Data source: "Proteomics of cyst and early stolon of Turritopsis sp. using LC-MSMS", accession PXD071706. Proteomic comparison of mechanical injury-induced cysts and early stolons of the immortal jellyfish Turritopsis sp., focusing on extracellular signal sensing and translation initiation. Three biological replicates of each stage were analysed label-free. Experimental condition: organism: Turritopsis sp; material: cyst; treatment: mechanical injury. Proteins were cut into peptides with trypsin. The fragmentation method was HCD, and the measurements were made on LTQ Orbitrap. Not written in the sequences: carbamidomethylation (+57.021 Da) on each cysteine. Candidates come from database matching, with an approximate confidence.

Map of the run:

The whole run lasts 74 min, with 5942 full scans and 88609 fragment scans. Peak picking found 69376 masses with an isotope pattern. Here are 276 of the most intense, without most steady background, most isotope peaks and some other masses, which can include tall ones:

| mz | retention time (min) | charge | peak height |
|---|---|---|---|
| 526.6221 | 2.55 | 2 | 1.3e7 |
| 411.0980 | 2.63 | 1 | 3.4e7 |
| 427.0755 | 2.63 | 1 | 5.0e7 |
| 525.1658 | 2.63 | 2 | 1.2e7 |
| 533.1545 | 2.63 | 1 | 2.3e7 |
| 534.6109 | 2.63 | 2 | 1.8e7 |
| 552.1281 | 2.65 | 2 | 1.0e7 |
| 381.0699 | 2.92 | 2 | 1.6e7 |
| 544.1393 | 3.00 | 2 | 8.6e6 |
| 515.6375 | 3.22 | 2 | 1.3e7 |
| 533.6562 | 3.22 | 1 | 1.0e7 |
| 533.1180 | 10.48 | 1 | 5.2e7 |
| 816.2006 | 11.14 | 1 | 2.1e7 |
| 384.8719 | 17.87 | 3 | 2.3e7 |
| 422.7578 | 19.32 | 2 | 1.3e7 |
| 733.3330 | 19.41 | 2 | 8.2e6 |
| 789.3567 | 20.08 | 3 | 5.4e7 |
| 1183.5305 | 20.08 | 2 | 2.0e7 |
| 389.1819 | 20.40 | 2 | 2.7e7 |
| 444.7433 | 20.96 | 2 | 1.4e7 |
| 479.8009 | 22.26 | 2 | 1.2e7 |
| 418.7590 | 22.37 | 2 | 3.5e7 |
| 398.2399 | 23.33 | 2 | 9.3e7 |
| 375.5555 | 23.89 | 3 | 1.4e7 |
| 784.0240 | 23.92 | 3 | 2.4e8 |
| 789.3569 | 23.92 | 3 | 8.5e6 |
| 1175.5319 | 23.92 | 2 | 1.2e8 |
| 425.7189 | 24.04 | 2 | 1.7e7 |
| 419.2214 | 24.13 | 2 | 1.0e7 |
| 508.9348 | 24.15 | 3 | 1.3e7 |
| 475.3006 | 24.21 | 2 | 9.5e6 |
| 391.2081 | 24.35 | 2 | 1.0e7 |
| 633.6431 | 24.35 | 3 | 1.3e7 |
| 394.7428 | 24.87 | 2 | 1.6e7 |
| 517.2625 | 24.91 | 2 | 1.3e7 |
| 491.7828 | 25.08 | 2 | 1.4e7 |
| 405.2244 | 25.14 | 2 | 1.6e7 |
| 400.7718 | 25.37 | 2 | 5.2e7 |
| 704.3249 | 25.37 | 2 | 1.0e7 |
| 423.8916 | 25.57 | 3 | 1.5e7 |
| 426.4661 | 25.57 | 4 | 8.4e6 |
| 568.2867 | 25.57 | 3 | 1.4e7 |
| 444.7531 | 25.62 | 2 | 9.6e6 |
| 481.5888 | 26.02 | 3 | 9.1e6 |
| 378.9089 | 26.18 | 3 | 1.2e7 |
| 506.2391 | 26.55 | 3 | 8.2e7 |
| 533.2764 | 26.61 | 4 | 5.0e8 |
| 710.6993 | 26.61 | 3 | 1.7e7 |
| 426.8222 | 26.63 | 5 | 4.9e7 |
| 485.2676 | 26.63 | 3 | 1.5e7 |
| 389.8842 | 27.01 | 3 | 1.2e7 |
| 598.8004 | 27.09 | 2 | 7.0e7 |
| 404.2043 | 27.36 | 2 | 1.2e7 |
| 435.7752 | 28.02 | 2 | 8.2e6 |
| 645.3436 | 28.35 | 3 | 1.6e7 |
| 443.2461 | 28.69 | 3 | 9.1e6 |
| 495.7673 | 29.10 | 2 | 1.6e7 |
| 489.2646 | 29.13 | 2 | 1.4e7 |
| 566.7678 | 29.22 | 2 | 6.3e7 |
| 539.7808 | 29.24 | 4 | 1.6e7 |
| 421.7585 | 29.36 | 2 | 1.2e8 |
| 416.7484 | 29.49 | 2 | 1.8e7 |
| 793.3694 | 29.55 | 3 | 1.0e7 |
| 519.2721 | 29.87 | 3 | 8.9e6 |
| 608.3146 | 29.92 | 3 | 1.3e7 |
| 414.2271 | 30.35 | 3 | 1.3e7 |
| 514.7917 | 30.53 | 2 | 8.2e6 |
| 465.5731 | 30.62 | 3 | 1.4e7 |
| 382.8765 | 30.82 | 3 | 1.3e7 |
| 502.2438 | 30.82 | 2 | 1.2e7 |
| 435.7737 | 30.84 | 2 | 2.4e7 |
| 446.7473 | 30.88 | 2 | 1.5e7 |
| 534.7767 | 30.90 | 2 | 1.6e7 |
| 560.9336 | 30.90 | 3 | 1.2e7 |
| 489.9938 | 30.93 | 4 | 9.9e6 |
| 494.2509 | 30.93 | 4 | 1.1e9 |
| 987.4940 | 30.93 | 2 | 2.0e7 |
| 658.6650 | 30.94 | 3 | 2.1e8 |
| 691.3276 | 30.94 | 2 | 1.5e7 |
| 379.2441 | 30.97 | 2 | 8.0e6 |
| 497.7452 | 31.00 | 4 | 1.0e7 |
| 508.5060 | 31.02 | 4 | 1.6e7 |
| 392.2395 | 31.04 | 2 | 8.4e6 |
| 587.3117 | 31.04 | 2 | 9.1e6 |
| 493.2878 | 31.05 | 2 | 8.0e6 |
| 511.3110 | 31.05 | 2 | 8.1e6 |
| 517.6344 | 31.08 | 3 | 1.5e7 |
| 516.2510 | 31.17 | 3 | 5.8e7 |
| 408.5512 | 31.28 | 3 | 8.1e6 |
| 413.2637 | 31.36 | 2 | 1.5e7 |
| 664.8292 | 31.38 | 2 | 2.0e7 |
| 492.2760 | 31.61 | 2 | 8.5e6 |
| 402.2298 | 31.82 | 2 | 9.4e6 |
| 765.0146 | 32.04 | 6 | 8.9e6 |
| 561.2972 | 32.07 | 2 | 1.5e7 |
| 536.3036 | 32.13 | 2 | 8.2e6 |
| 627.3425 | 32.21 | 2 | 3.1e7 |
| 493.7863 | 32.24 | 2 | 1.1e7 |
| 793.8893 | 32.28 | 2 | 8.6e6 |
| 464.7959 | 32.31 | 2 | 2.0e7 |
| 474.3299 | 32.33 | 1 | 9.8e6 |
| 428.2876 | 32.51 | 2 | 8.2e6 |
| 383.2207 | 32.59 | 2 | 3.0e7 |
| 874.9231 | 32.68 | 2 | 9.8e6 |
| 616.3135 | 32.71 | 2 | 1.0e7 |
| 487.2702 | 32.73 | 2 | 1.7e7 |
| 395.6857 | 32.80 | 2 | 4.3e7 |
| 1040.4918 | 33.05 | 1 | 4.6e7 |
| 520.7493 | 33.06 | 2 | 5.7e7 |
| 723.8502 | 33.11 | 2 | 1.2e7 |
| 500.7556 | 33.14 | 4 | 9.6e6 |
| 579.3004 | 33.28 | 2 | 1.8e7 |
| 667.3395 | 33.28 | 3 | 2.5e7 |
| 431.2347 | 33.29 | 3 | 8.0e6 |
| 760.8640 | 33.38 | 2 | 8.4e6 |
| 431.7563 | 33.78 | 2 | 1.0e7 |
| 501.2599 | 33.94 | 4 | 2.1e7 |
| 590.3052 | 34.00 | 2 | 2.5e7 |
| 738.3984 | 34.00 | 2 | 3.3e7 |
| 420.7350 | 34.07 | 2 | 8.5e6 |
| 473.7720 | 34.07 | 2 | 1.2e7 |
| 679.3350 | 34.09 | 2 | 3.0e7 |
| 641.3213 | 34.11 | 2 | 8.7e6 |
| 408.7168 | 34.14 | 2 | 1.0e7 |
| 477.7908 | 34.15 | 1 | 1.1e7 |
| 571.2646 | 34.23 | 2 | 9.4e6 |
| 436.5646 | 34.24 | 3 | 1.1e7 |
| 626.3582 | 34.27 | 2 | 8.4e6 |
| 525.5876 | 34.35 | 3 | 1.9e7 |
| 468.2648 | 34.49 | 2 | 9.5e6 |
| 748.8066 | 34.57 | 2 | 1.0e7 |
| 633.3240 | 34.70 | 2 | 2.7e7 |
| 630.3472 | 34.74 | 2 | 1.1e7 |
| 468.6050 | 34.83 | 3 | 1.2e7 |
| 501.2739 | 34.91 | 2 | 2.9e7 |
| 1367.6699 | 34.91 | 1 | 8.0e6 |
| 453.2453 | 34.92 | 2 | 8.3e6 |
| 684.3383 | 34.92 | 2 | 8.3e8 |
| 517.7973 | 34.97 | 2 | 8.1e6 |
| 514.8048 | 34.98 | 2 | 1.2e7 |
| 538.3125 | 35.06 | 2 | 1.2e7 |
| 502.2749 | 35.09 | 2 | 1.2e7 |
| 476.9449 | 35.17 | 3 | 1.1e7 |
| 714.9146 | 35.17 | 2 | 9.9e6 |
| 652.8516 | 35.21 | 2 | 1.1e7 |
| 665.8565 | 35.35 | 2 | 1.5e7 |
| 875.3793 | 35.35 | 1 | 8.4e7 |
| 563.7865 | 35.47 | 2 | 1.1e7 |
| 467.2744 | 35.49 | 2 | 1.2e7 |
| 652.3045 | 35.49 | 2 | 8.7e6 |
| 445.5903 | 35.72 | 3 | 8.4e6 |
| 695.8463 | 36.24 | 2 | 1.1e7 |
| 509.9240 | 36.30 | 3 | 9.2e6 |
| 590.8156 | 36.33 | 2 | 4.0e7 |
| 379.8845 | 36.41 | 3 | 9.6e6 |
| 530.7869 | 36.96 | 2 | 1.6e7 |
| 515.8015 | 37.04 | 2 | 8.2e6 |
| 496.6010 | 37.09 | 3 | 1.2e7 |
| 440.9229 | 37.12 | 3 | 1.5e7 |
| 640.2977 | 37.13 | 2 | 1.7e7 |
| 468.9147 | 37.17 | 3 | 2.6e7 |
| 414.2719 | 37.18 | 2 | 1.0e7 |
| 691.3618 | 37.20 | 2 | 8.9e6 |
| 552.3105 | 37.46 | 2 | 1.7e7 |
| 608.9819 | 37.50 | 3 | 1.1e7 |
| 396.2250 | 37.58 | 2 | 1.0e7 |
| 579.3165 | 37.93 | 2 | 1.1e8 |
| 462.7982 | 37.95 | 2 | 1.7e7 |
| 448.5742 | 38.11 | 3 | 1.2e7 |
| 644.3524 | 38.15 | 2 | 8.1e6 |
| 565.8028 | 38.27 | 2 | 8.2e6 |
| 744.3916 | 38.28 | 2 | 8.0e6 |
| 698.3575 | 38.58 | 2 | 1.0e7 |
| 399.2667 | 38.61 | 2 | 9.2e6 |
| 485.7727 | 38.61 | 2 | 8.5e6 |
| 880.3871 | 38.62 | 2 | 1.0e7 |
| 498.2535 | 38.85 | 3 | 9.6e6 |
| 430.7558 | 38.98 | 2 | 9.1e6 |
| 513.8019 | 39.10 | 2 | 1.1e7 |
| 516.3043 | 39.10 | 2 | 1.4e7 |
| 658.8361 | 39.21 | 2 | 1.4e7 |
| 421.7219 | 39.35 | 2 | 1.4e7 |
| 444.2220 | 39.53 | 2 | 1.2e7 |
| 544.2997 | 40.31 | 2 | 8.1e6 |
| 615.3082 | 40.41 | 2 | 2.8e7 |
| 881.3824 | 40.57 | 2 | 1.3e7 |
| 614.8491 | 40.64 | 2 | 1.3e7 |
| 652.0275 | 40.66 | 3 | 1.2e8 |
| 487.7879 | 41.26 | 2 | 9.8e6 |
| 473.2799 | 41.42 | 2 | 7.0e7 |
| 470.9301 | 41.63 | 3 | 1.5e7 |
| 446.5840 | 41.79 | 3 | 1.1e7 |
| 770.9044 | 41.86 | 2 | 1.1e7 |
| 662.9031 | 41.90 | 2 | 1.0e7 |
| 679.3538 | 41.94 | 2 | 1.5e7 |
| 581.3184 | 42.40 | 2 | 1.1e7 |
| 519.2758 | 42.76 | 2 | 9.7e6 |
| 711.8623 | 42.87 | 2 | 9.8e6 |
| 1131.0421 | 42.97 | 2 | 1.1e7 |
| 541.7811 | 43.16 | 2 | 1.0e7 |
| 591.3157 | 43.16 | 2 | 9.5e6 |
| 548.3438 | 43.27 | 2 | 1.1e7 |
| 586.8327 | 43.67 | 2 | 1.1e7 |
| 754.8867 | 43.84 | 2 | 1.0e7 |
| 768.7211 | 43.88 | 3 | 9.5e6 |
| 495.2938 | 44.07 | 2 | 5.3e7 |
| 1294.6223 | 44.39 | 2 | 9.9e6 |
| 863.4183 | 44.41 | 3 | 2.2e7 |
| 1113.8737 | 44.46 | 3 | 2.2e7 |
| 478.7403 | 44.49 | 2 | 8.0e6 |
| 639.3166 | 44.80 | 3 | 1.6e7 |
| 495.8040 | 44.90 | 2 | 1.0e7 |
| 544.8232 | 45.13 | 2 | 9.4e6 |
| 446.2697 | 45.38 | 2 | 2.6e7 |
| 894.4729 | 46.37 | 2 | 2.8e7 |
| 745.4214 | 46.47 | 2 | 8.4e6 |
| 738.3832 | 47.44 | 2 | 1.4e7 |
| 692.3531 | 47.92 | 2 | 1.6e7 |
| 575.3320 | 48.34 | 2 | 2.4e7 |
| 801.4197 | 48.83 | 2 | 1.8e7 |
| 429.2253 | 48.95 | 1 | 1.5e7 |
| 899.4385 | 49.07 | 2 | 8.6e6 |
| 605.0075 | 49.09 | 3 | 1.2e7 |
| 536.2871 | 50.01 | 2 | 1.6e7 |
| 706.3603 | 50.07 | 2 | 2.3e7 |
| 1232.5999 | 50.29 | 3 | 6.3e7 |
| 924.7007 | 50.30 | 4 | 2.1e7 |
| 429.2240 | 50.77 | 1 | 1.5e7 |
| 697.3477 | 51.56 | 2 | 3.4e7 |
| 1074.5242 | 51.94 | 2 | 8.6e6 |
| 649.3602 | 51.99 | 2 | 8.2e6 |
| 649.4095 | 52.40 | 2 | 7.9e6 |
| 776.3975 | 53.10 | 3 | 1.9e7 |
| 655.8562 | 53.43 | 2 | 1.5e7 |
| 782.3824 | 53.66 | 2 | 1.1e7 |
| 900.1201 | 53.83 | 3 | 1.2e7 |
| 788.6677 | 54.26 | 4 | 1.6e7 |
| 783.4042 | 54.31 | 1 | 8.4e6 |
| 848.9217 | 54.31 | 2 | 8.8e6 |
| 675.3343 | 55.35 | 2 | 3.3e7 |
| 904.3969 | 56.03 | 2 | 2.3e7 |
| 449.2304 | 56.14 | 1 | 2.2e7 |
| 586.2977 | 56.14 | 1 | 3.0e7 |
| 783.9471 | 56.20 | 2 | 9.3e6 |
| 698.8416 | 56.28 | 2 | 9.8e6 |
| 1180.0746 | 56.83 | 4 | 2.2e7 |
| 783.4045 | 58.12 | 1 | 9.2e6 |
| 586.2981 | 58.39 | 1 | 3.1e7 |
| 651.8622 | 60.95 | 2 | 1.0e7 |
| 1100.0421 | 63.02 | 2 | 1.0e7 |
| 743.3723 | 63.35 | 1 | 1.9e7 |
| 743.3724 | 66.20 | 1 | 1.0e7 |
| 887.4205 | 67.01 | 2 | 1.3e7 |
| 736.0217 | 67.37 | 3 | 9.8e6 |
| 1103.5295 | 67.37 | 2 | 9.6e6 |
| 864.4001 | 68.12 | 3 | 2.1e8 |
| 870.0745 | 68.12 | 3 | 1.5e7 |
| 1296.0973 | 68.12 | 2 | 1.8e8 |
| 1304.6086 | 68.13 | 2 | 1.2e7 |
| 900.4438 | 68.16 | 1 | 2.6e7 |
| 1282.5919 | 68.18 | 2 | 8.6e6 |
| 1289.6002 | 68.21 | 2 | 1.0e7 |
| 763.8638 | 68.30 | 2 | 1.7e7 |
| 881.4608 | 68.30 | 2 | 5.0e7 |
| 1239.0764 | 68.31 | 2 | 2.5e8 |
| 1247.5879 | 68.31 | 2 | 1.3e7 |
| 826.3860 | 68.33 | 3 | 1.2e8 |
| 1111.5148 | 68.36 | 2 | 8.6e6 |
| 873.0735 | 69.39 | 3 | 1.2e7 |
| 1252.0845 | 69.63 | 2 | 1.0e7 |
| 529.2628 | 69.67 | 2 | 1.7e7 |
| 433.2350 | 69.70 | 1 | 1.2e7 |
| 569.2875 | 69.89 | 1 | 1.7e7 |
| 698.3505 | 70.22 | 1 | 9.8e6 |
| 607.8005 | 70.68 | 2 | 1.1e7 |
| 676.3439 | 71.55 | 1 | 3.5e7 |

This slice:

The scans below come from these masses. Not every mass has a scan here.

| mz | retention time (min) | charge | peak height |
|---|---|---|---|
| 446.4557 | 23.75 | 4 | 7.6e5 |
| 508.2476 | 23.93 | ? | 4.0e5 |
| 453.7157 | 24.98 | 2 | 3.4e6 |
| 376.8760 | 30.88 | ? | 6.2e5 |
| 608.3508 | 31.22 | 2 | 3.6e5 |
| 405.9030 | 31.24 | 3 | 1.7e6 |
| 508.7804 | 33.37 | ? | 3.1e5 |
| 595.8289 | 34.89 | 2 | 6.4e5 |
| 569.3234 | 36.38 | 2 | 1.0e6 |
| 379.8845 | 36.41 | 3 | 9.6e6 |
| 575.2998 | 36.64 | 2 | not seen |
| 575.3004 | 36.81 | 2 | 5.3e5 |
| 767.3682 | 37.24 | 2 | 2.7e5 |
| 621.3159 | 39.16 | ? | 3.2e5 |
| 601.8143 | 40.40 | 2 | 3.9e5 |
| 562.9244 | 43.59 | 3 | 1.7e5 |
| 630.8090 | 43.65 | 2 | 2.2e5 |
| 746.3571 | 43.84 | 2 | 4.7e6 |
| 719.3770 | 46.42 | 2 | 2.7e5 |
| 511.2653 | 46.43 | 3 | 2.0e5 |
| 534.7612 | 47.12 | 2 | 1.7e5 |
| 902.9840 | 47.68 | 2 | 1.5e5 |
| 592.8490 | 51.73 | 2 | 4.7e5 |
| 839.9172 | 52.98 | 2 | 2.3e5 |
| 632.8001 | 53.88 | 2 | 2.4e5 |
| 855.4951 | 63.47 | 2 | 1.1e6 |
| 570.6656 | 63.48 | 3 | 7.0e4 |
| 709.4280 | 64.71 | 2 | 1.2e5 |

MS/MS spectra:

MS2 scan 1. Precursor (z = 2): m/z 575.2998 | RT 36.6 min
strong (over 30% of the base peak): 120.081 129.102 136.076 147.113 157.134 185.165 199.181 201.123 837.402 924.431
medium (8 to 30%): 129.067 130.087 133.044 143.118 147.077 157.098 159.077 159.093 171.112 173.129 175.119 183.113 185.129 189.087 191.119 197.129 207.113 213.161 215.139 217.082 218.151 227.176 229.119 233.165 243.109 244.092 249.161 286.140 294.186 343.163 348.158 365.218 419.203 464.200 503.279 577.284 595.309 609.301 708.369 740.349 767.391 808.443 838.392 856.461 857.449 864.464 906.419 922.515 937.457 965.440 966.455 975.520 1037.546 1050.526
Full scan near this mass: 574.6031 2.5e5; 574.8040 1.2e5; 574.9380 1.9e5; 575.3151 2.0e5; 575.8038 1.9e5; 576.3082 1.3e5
Shortlist:
#1 VGEGVVEFASR	99%
Identified fragments:
120.081 immonium F
129.102 a2
708.369 y6
175.119 y1
864.464 y8
1050.526 y10
157.098 b2
286.140 b3
609.301 y5
244.092 internal GEG
343.163 b4
348.158 internal EFA

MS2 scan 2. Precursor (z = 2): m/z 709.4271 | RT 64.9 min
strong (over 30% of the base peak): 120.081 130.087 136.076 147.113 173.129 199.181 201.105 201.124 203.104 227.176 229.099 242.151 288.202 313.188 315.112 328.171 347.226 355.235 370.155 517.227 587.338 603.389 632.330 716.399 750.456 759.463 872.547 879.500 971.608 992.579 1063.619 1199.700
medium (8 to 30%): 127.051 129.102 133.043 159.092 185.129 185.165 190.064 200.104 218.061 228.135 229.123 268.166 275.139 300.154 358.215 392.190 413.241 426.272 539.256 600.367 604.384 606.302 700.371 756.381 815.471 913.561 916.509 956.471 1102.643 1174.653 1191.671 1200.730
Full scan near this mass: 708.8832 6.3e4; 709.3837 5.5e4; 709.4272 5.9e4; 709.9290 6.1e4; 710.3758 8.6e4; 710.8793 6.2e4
Shortlist:
#1 ILQAIEFPFLVK	99%
Identified fragments:
1063.619 y9
603.389 y5
120.081 immonium F
199.181 a2
879.500 y7
147.113 y1
750.456 y6
992.579 y8
587.338 y10-H2O(2+)
227.176 b2
355.235 b3
313.188 internal LQA
130.087 y1-NH3
426.272 b4
1174.653 y10-NH3
129.102 y1-H2O
358.215 internal PFL
1191.671 y10
815.471 b7

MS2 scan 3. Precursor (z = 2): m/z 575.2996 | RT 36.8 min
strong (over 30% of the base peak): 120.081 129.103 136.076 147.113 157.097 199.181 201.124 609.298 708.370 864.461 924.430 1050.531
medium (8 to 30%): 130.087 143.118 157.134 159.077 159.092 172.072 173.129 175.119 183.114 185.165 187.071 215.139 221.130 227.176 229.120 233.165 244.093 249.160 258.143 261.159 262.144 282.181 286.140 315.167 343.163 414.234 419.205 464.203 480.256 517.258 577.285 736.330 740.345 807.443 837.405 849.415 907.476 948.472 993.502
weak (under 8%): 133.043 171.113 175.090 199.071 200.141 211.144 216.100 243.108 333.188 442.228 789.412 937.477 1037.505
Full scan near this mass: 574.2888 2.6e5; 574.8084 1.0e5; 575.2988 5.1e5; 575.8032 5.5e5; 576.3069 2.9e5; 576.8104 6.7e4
Same precursor as scan 1 and at about the same time. The peaks in common include that scan's b2, b3, b4, y1, y5, y6, y8 and y10.
Shortlist:
#1 VGEGVVEFASR	99%
Identified fragments:
708.370 y6
120.081 immonium F
129.103 a2
609.298 y5
864.461 y8
157.097 b2
1050.531 y10
201.124 internal VE-CO
480.256 y4
187.071 internal GE
807.443 y7
175.119 y1
286.140 b3
343.163 b4
993.502 y9
414.234 a5
244.093 internal GEG
315.167 a4
159.077 internal AS
229.120 internal VE
517.258 y10-NH3(2+)
258.143 a3
333.188 y3
442.228 b5

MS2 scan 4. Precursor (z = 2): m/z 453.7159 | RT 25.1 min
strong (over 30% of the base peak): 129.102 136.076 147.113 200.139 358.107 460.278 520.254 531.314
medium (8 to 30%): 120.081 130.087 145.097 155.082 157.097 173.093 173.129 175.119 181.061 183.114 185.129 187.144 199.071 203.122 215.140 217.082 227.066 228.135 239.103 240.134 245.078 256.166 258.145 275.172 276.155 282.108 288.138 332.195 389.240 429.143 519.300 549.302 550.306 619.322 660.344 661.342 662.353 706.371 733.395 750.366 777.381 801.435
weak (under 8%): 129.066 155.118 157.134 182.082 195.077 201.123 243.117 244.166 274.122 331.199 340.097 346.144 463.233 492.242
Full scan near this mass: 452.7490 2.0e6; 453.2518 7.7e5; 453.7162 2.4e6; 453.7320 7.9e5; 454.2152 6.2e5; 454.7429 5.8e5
Shortlist:
#1 EDMAALEK	99%
Identified fragments:
129.102 y1-H2O
531.314 y5
147.113 y1
460.278 y4
358.107 b3-H2O
258.145 y2-H2O
662.353 y6
276.155 y2
389.240 y3
130.087 y1-NH3
227.066 b2-H2O
429.143 b4-H2O
245.078 b2
217.082 a2
777.381 y7
256.166 internal AAL
274.122 internal MAA

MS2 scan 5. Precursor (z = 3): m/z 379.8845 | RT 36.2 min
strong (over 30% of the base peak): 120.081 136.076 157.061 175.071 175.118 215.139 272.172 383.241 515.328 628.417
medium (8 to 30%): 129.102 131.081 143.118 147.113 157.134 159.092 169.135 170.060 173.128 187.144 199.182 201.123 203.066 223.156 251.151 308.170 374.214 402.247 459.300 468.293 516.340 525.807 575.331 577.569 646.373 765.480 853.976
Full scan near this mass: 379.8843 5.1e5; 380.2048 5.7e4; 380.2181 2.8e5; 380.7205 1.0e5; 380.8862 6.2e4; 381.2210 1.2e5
Shortlist:
#1 SDGIHIINLR	99%
Identified fragments:
383.241 y6(2+)
515.328 y4
628.417 y5
175.118 y1
175.071 a2
468.293 y8(2+)
308.170 internal GIH
402.247 y3
525.807 y9(2+)
223.156 internal IH-CO
765.480 y6
203.066 b2
251.151 internal IH
374.214 prec-NH3(3+)

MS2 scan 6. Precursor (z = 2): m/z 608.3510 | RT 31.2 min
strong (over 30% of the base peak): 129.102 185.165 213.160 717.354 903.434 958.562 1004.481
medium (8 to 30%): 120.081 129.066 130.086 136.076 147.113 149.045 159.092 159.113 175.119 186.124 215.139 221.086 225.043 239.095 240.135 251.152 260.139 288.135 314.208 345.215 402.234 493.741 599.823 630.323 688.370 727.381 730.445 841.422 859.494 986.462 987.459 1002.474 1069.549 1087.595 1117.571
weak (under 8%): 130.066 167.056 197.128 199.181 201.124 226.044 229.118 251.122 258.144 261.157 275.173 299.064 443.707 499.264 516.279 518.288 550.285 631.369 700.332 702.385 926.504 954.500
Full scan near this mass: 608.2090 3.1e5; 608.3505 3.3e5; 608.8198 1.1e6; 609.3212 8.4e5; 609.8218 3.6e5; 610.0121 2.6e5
Shortlist:
#1 KEVEVIETIR	90%
Identified fragments:
958.562 y8
1087.595 y9
859.494 y7
730.445 y6
175.119 y1
240.135 b2-H2O
518.288 y4
258.144 b2
631.369 y5

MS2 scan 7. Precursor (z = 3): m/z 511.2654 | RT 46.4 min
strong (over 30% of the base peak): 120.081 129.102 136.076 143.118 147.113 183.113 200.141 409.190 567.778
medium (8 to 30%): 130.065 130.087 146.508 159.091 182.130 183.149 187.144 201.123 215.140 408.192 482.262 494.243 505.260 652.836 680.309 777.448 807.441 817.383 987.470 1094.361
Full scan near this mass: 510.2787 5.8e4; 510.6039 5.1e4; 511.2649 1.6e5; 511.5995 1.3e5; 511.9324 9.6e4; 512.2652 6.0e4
Shortlist:
#1 QVGLFGIHEICMK	99%
Identified fragments:
120.081 immonium F
129.102 y1-H2O
147.113 y1
409.190 y6(2+)
200.141 a2
567.778 y9(2+)
130.087 y1-NH3
680.309 y5
817.383 y6
494.243 y8(2+)
987.470 y8
505.260 prec-H2O(3+)
482.262 b9-H2O(2+)
652.836 y11(2+)

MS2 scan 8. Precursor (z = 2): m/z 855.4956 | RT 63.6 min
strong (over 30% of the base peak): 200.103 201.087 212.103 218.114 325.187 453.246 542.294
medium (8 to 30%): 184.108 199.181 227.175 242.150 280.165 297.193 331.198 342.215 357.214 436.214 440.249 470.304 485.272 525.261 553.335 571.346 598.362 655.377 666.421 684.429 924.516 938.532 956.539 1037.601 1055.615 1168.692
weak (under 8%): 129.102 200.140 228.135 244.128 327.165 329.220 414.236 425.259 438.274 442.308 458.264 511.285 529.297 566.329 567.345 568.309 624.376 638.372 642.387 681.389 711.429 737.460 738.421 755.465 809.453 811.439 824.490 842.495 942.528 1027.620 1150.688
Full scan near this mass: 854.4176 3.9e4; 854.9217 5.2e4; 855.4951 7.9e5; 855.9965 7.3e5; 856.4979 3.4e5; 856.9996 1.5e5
Shortlist:
#1 LLSGVTIASGGVLPNIQA	99%
Identified fragments:
212.103 internal PN
542.294 y5
325.187 internal LPN
200.103 y2-H2O
201.087 y2-NH3
218.114 y2
453.246 internal PNIQ
1055.615 b12
553.335 b6-H2O
242.150 internal IQ
331.198 y3
655.377 y6
1037.601 b12-H2O
666.421 b7-H2O
571.346 b6
199.181 a2
525.261 y5-NH3
1168.692 b13
227.175 b2
956.539 b11
357.214 internal LSGV
684.429 b7
938.532 b11-H2O
184.108 internal PN-CO
755.465 b8
438.274 internal LPNI
1150.688 b13-H2O
244.128 internal SGV
1027.620 a12
737.460 b8-H2O
200.140 internal NI-CO
842.495 b9
824.490 b9-H2O
228.135 internal NI

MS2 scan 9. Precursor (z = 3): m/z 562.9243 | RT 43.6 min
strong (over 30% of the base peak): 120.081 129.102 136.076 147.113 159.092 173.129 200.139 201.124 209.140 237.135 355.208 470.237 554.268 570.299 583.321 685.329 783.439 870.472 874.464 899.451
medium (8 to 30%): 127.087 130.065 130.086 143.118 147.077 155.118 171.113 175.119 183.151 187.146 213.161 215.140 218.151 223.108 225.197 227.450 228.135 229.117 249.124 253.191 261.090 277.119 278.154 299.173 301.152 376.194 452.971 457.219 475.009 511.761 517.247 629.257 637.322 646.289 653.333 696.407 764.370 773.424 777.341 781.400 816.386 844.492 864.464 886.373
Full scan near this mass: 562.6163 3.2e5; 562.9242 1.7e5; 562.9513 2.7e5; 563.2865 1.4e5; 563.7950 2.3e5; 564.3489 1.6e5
Shortlist:
#1 KMEQEMEQVFEMK	99%
Identified fragments:
120.081 immonium F
129.102 y1-H2O
147.113 y1
554.268 y4
646.289 b5
130.086 y1-NH3
653.333 y5
278.154 y2
777.341 b6
781.400 y6
764.370 y6-NH3
629.257 b5-NH3
517.247 b4

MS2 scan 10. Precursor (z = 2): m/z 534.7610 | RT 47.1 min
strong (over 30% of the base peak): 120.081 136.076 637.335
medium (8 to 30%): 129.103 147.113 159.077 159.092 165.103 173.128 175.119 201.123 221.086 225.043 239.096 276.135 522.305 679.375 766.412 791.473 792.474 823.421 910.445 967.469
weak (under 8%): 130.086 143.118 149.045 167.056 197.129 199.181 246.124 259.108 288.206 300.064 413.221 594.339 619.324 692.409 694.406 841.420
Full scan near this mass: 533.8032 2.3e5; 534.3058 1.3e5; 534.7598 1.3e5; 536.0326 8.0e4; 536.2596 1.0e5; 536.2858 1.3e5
Shortlist:
#1 TGSWDSFLR	99%
Identified fragments:
120.081 immonium F
637.335 y5
175.119 y1
159.092 immonium W
159.077 b2
522.305 y4
823.421 y6
910.445 y7
967.469 y8
619.324 y5-H2O
288.206 y2

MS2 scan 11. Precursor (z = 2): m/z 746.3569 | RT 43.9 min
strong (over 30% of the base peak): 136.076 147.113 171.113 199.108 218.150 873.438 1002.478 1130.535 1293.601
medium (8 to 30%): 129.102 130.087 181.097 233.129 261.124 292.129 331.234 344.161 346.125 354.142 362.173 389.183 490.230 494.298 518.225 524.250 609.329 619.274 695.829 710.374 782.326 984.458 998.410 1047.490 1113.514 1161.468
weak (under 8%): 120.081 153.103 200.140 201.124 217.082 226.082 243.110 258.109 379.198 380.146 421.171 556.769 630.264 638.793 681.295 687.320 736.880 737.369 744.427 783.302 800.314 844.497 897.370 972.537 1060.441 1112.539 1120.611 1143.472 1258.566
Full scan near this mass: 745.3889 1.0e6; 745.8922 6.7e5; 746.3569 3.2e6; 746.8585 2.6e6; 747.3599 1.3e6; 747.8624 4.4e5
Shortlist: no reliable match

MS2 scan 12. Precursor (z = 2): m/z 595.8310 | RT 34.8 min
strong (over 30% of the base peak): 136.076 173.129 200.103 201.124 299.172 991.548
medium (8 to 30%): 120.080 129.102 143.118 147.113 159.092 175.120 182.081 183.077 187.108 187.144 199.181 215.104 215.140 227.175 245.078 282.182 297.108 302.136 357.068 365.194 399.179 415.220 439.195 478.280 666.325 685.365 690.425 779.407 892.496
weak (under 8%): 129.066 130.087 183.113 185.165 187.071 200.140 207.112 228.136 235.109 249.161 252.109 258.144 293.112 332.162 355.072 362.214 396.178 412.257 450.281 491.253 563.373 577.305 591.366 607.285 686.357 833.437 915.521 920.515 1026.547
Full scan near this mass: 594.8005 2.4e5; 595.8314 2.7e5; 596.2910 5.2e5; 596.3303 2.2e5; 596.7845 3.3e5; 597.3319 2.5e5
Shortlist:
#1 AQVIILNHPGE	99%
Identified fragments:
200.103 b2
299.172 b3
779.407 y7
302.136 y3
892.496 y8
183.077 b2-NH3
666.325 y6
365.194 internal LNH
478.280 internal ILNH
439.195 y4
187.071 y2-H2O
412.257 b4

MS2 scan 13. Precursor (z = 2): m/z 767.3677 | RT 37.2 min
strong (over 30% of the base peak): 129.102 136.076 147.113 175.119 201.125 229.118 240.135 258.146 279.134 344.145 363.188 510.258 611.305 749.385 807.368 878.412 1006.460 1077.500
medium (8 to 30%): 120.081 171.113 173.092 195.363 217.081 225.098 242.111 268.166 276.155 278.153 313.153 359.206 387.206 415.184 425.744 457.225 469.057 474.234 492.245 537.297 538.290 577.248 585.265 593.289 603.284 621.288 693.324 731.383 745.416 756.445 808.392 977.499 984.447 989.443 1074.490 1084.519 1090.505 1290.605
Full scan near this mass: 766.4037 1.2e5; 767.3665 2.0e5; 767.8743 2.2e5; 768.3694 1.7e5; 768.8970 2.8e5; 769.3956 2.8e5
Shortlist: unknown

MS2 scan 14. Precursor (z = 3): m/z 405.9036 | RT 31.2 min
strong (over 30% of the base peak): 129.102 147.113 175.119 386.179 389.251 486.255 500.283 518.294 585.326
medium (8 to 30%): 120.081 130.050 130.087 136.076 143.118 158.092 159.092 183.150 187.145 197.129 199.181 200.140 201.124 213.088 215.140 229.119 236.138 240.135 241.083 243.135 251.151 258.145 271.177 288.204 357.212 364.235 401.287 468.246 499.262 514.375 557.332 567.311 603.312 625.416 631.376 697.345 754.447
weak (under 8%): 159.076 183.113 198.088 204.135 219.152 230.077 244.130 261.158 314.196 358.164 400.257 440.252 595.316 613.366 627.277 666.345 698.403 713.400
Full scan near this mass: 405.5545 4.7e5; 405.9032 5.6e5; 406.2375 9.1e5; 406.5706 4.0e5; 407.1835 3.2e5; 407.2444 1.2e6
The same neutral mass as scan 6, in a different charge state and at about the same time. Recurring here: scan 6's b2, y1, y4 and y5.
Shortlist:
#1 KEVEVIETIR	99%
Identified fragments:
518.294 y4
175.119 y1
585.326 b5
389.251 y3
486.255 b4
500.283 y4-H2O
631.376 y5
288.204 y2
357.212 b3
215.140 internal TI
187.145 internal TI-CO
567.311 b5-H2O
258.145 b2
468.246 b4-H2O
557.332 a5
240.135 b2-H2O
201.124 internal EV-CO
158.092 y1-NH3
229.119 internal EV
197.129 internal TI-H2O
271.177 y2-NH3
243.135 internal IE
698.403 b6
613.366 y5-H2O
358.164 internal EVE

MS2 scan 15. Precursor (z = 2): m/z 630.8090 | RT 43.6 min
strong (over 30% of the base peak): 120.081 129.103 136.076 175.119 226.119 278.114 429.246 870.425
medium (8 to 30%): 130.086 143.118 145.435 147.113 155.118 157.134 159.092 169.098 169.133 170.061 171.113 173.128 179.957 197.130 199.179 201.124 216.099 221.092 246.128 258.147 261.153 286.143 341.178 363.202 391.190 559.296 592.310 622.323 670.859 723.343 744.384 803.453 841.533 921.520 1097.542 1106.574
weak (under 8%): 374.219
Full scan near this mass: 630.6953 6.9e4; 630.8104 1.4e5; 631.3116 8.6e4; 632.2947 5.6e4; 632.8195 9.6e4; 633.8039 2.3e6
Shortlist:
#1 YGGIFMYPANK	99%
Identified fragments:
136.076 immonium Y
429.246 y4
120.081 immonium F
278.114 b3
129.103 y1-H2O
870.425 y7
147.113 y1
221.092 b2
261.153 y2
143.118 internal GI-CO
723.343 y6
363.202 a4
1097.542 y10
130.086 y1-NH3
592.310 y5
171.113 internal GI
169.098 internal PA
391.190 b4

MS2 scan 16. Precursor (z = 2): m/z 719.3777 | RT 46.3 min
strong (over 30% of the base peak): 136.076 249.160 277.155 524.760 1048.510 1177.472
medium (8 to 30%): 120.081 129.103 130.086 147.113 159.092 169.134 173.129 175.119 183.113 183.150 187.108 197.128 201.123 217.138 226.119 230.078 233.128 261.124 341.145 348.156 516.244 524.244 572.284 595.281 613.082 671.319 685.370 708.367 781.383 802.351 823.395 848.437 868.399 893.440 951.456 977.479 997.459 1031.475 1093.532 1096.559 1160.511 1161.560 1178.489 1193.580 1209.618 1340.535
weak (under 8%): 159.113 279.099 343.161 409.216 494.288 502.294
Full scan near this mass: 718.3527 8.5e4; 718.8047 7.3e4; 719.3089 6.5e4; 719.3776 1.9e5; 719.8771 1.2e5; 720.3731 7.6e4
Shortlist:
#1 LYIPQDLAYGER	99%
Identified fragments:
1048.510 y9
249.160 a2
136.076 immonium Y
277.155 b2
524.760 y9(2+)
175.119 y1
951.456 y8
516.244 y9-NH3(2+)
823.395 y7
1031.475 y9-NH3
708.367 y6
341.145 internal PQD
226.119 internal PQ
595.281 y5
524.244 y4

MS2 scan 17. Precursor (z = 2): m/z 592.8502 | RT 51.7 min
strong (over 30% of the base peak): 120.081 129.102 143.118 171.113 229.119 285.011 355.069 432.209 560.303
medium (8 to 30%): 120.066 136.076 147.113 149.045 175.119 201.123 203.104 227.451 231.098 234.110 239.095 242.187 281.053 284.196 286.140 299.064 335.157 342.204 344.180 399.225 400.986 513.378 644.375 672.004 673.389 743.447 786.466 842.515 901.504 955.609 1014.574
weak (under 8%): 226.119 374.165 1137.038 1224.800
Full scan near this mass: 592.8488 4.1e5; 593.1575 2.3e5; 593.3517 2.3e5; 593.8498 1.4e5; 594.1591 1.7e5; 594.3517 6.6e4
Shortlist:
#1 GILDIIKPTNT	99%
Identified fragments:
143.118 a2
171.113 b2
432.209 y4
560.303 y5
673.389 y6
342.204 internal ILD
901.504 y8
399.225 b4
786.466 y7
1014.574 y9
234.110 y2
284.196 b3
120.066 y1
335.157 y3

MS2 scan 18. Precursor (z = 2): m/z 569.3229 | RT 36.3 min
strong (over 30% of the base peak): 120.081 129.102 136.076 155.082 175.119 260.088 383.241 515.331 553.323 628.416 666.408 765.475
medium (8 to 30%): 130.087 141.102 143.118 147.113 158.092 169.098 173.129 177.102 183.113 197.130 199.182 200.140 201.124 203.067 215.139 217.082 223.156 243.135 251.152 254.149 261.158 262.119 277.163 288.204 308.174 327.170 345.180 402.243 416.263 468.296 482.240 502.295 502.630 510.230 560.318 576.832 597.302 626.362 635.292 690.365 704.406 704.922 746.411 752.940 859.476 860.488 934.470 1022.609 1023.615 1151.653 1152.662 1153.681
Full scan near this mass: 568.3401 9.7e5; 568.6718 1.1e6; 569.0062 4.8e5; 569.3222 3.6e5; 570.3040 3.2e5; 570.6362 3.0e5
Same neutral mass as scan 5, in a different charge state and at about the same time. Shared peaks include scan 5's b2, y1, y3, y4, y5, y6, y6(2+) and y8(2+).
Shortlist:
#1 SDGIHIINLR	99%
Identified fragments:
765.475 y6
383.241 y6(2+)
628.416 y5
175.119 y1
515.331 y4
260.088 b3
468.296 y8(2+)
510.230 b5
402.243 y3
308.174 internal GIH
288.204 y2
203.067 b2
482.240 a5
560.318 prec-H2O(2+)
158.092 y1-NH3

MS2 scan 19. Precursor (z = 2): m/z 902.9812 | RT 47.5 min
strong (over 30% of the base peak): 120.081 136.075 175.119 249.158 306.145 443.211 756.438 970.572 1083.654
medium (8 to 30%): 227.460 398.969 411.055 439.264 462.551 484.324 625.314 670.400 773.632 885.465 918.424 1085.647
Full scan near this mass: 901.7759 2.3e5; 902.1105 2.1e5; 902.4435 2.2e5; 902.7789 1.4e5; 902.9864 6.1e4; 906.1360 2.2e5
Shortlist:
#1 IYEDNSLTIGNTPLVR	90%
Identified fragments:
756.438 y7
970.572 y9
1083.654 y10
249.158 a2
136.075 immonium Y
175.119 y1
918.424 b8-H2O
484.324 y4

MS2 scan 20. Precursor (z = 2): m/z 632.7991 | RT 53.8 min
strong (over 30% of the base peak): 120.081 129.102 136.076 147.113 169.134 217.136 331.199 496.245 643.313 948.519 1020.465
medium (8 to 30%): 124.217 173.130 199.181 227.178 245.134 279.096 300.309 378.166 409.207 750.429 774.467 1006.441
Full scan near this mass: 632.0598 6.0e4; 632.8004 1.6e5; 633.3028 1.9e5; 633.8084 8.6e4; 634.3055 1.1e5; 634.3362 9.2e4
Shortlist:
#1 LMDYVFSFDK	99%
Identified fragments:
120.081 immonium F
217.136 a2
136.076 immonium Y
1020.465 y8
147.113 y1
643.313 y5
129.102 y1-H2O
496.245 y4
245.134 b2
378.166 internal DYV
279.096 internal DY
409.207 y3

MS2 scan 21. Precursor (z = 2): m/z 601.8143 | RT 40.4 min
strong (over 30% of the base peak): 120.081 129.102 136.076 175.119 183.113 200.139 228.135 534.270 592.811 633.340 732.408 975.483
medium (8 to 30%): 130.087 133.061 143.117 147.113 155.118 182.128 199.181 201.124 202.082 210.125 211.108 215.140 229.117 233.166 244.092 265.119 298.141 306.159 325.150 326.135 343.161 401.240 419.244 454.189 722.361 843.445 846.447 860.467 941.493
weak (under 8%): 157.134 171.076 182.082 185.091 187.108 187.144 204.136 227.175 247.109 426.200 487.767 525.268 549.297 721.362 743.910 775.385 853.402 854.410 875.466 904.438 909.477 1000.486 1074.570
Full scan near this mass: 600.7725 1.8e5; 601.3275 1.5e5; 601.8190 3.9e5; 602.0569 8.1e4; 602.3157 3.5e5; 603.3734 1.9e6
Shortlist:
#1 QVDQVVDIMR	99%
Identified fragments:
200.139 a2
633.340 y5
592.811 prec-H2O(2+)
175.119 y1
732.408 y6
534.270 y4
228.135 b2
419.244 y3
860.467 y7
244.092 internal DQ
343.161 b3
201.124 internal DI-CO
843.445 y7-NH3
326.135 b3-NH3
210.125 b2-H2O
454.189 b4-NH3
325.150 b3-H2O
306.159 y2
229.117 internal DI
211.108 b2-NH3
1074.570 y9

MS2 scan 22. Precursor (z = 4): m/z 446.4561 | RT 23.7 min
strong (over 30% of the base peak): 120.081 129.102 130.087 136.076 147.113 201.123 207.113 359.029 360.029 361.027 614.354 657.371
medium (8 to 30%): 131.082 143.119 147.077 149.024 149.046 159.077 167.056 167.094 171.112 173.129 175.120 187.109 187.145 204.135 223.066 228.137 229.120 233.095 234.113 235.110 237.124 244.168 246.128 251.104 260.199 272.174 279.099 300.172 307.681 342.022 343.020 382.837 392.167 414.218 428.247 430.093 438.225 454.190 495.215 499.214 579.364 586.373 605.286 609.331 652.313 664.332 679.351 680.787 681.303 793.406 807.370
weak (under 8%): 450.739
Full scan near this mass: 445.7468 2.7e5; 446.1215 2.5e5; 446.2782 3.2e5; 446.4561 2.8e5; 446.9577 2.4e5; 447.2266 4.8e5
Shortlist:
#1 HYGHIDCPGHADYIK	90%
Identified fragments:
129.102 y1-H2O
136.076 immonium Y
147.113 y1
130.087 y1-NH3
454.190 b12(3+)
260.199 y2
495.215 b4
680.787 b12(2+)
392.167 b10(3+)
609.331 y5
450.739 y8(2+)

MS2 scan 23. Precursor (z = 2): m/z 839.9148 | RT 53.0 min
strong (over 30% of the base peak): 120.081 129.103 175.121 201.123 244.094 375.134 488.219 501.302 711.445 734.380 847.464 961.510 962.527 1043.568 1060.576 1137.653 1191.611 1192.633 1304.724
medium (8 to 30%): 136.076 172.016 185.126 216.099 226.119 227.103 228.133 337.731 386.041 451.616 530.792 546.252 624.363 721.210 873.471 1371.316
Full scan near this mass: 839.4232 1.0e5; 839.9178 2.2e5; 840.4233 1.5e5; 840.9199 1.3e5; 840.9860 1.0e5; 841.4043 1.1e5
Shortlist:
#1 NEMLMVNIGSLSTGGR	99%
Identified fragments:
244.094 b2
734.380 y8
1060.576 y11
1191.611 y12
961.510 y10
375.134 b3
488.219 b4
847.464 y9
175.121 y1
201.123 internal SL
216.099 a2
530.792 y11(2+)
228.133 internal NI

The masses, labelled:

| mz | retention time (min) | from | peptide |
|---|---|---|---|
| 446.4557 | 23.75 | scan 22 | HYGHIDCPGHADYIK |
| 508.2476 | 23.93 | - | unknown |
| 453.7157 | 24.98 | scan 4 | EDMAALEK |
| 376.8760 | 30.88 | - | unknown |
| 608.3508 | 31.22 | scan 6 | KEVEVIETIR |
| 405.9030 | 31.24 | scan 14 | KEVEVIETIR |
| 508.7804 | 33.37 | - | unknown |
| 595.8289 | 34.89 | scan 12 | AQVIILNHPGE |
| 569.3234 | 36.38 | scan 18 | SDGIHIINLR |
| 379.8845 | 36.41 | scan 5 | SDGIHIINLR |
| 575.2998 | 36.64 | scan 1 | VGEGVVEFASR |
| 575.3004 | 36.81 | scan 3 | VGEGVVEFASR |
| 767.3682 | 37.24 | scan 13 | unknown |
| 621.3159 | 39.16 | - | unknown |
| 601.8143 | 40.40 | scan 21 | QVDQVVDIMR |
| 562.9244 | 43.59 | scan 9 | KMEQEMEQVFEMK |
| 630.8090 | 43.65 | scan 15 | YGGIFMYPANK |
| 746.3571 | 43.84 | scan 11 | unknown |
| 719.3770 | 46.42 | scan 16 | LYIPQDLAYGER |
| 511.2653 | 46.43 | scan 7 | QVGLFGIHEICMK |
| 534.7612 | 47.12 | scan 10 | TGSWDSFLR |
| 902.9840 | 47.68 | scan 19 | IYEDNSLTIGNTPLVR |
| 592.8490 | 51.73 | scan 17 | GILDIIKPTNT |
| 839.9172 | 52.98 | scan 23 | NEMLMVNIGSLSTGGR |
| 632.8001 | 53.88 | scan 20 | LMDYVFSFDK |
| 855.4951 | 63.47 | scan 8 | LLSGVTIASGGVLPNIQA |
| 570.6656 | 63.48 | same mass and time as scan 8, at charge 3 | LLSGVTIASGGVLPNIQA |
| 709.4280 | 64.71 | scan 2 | ILQAIEFPFLVK |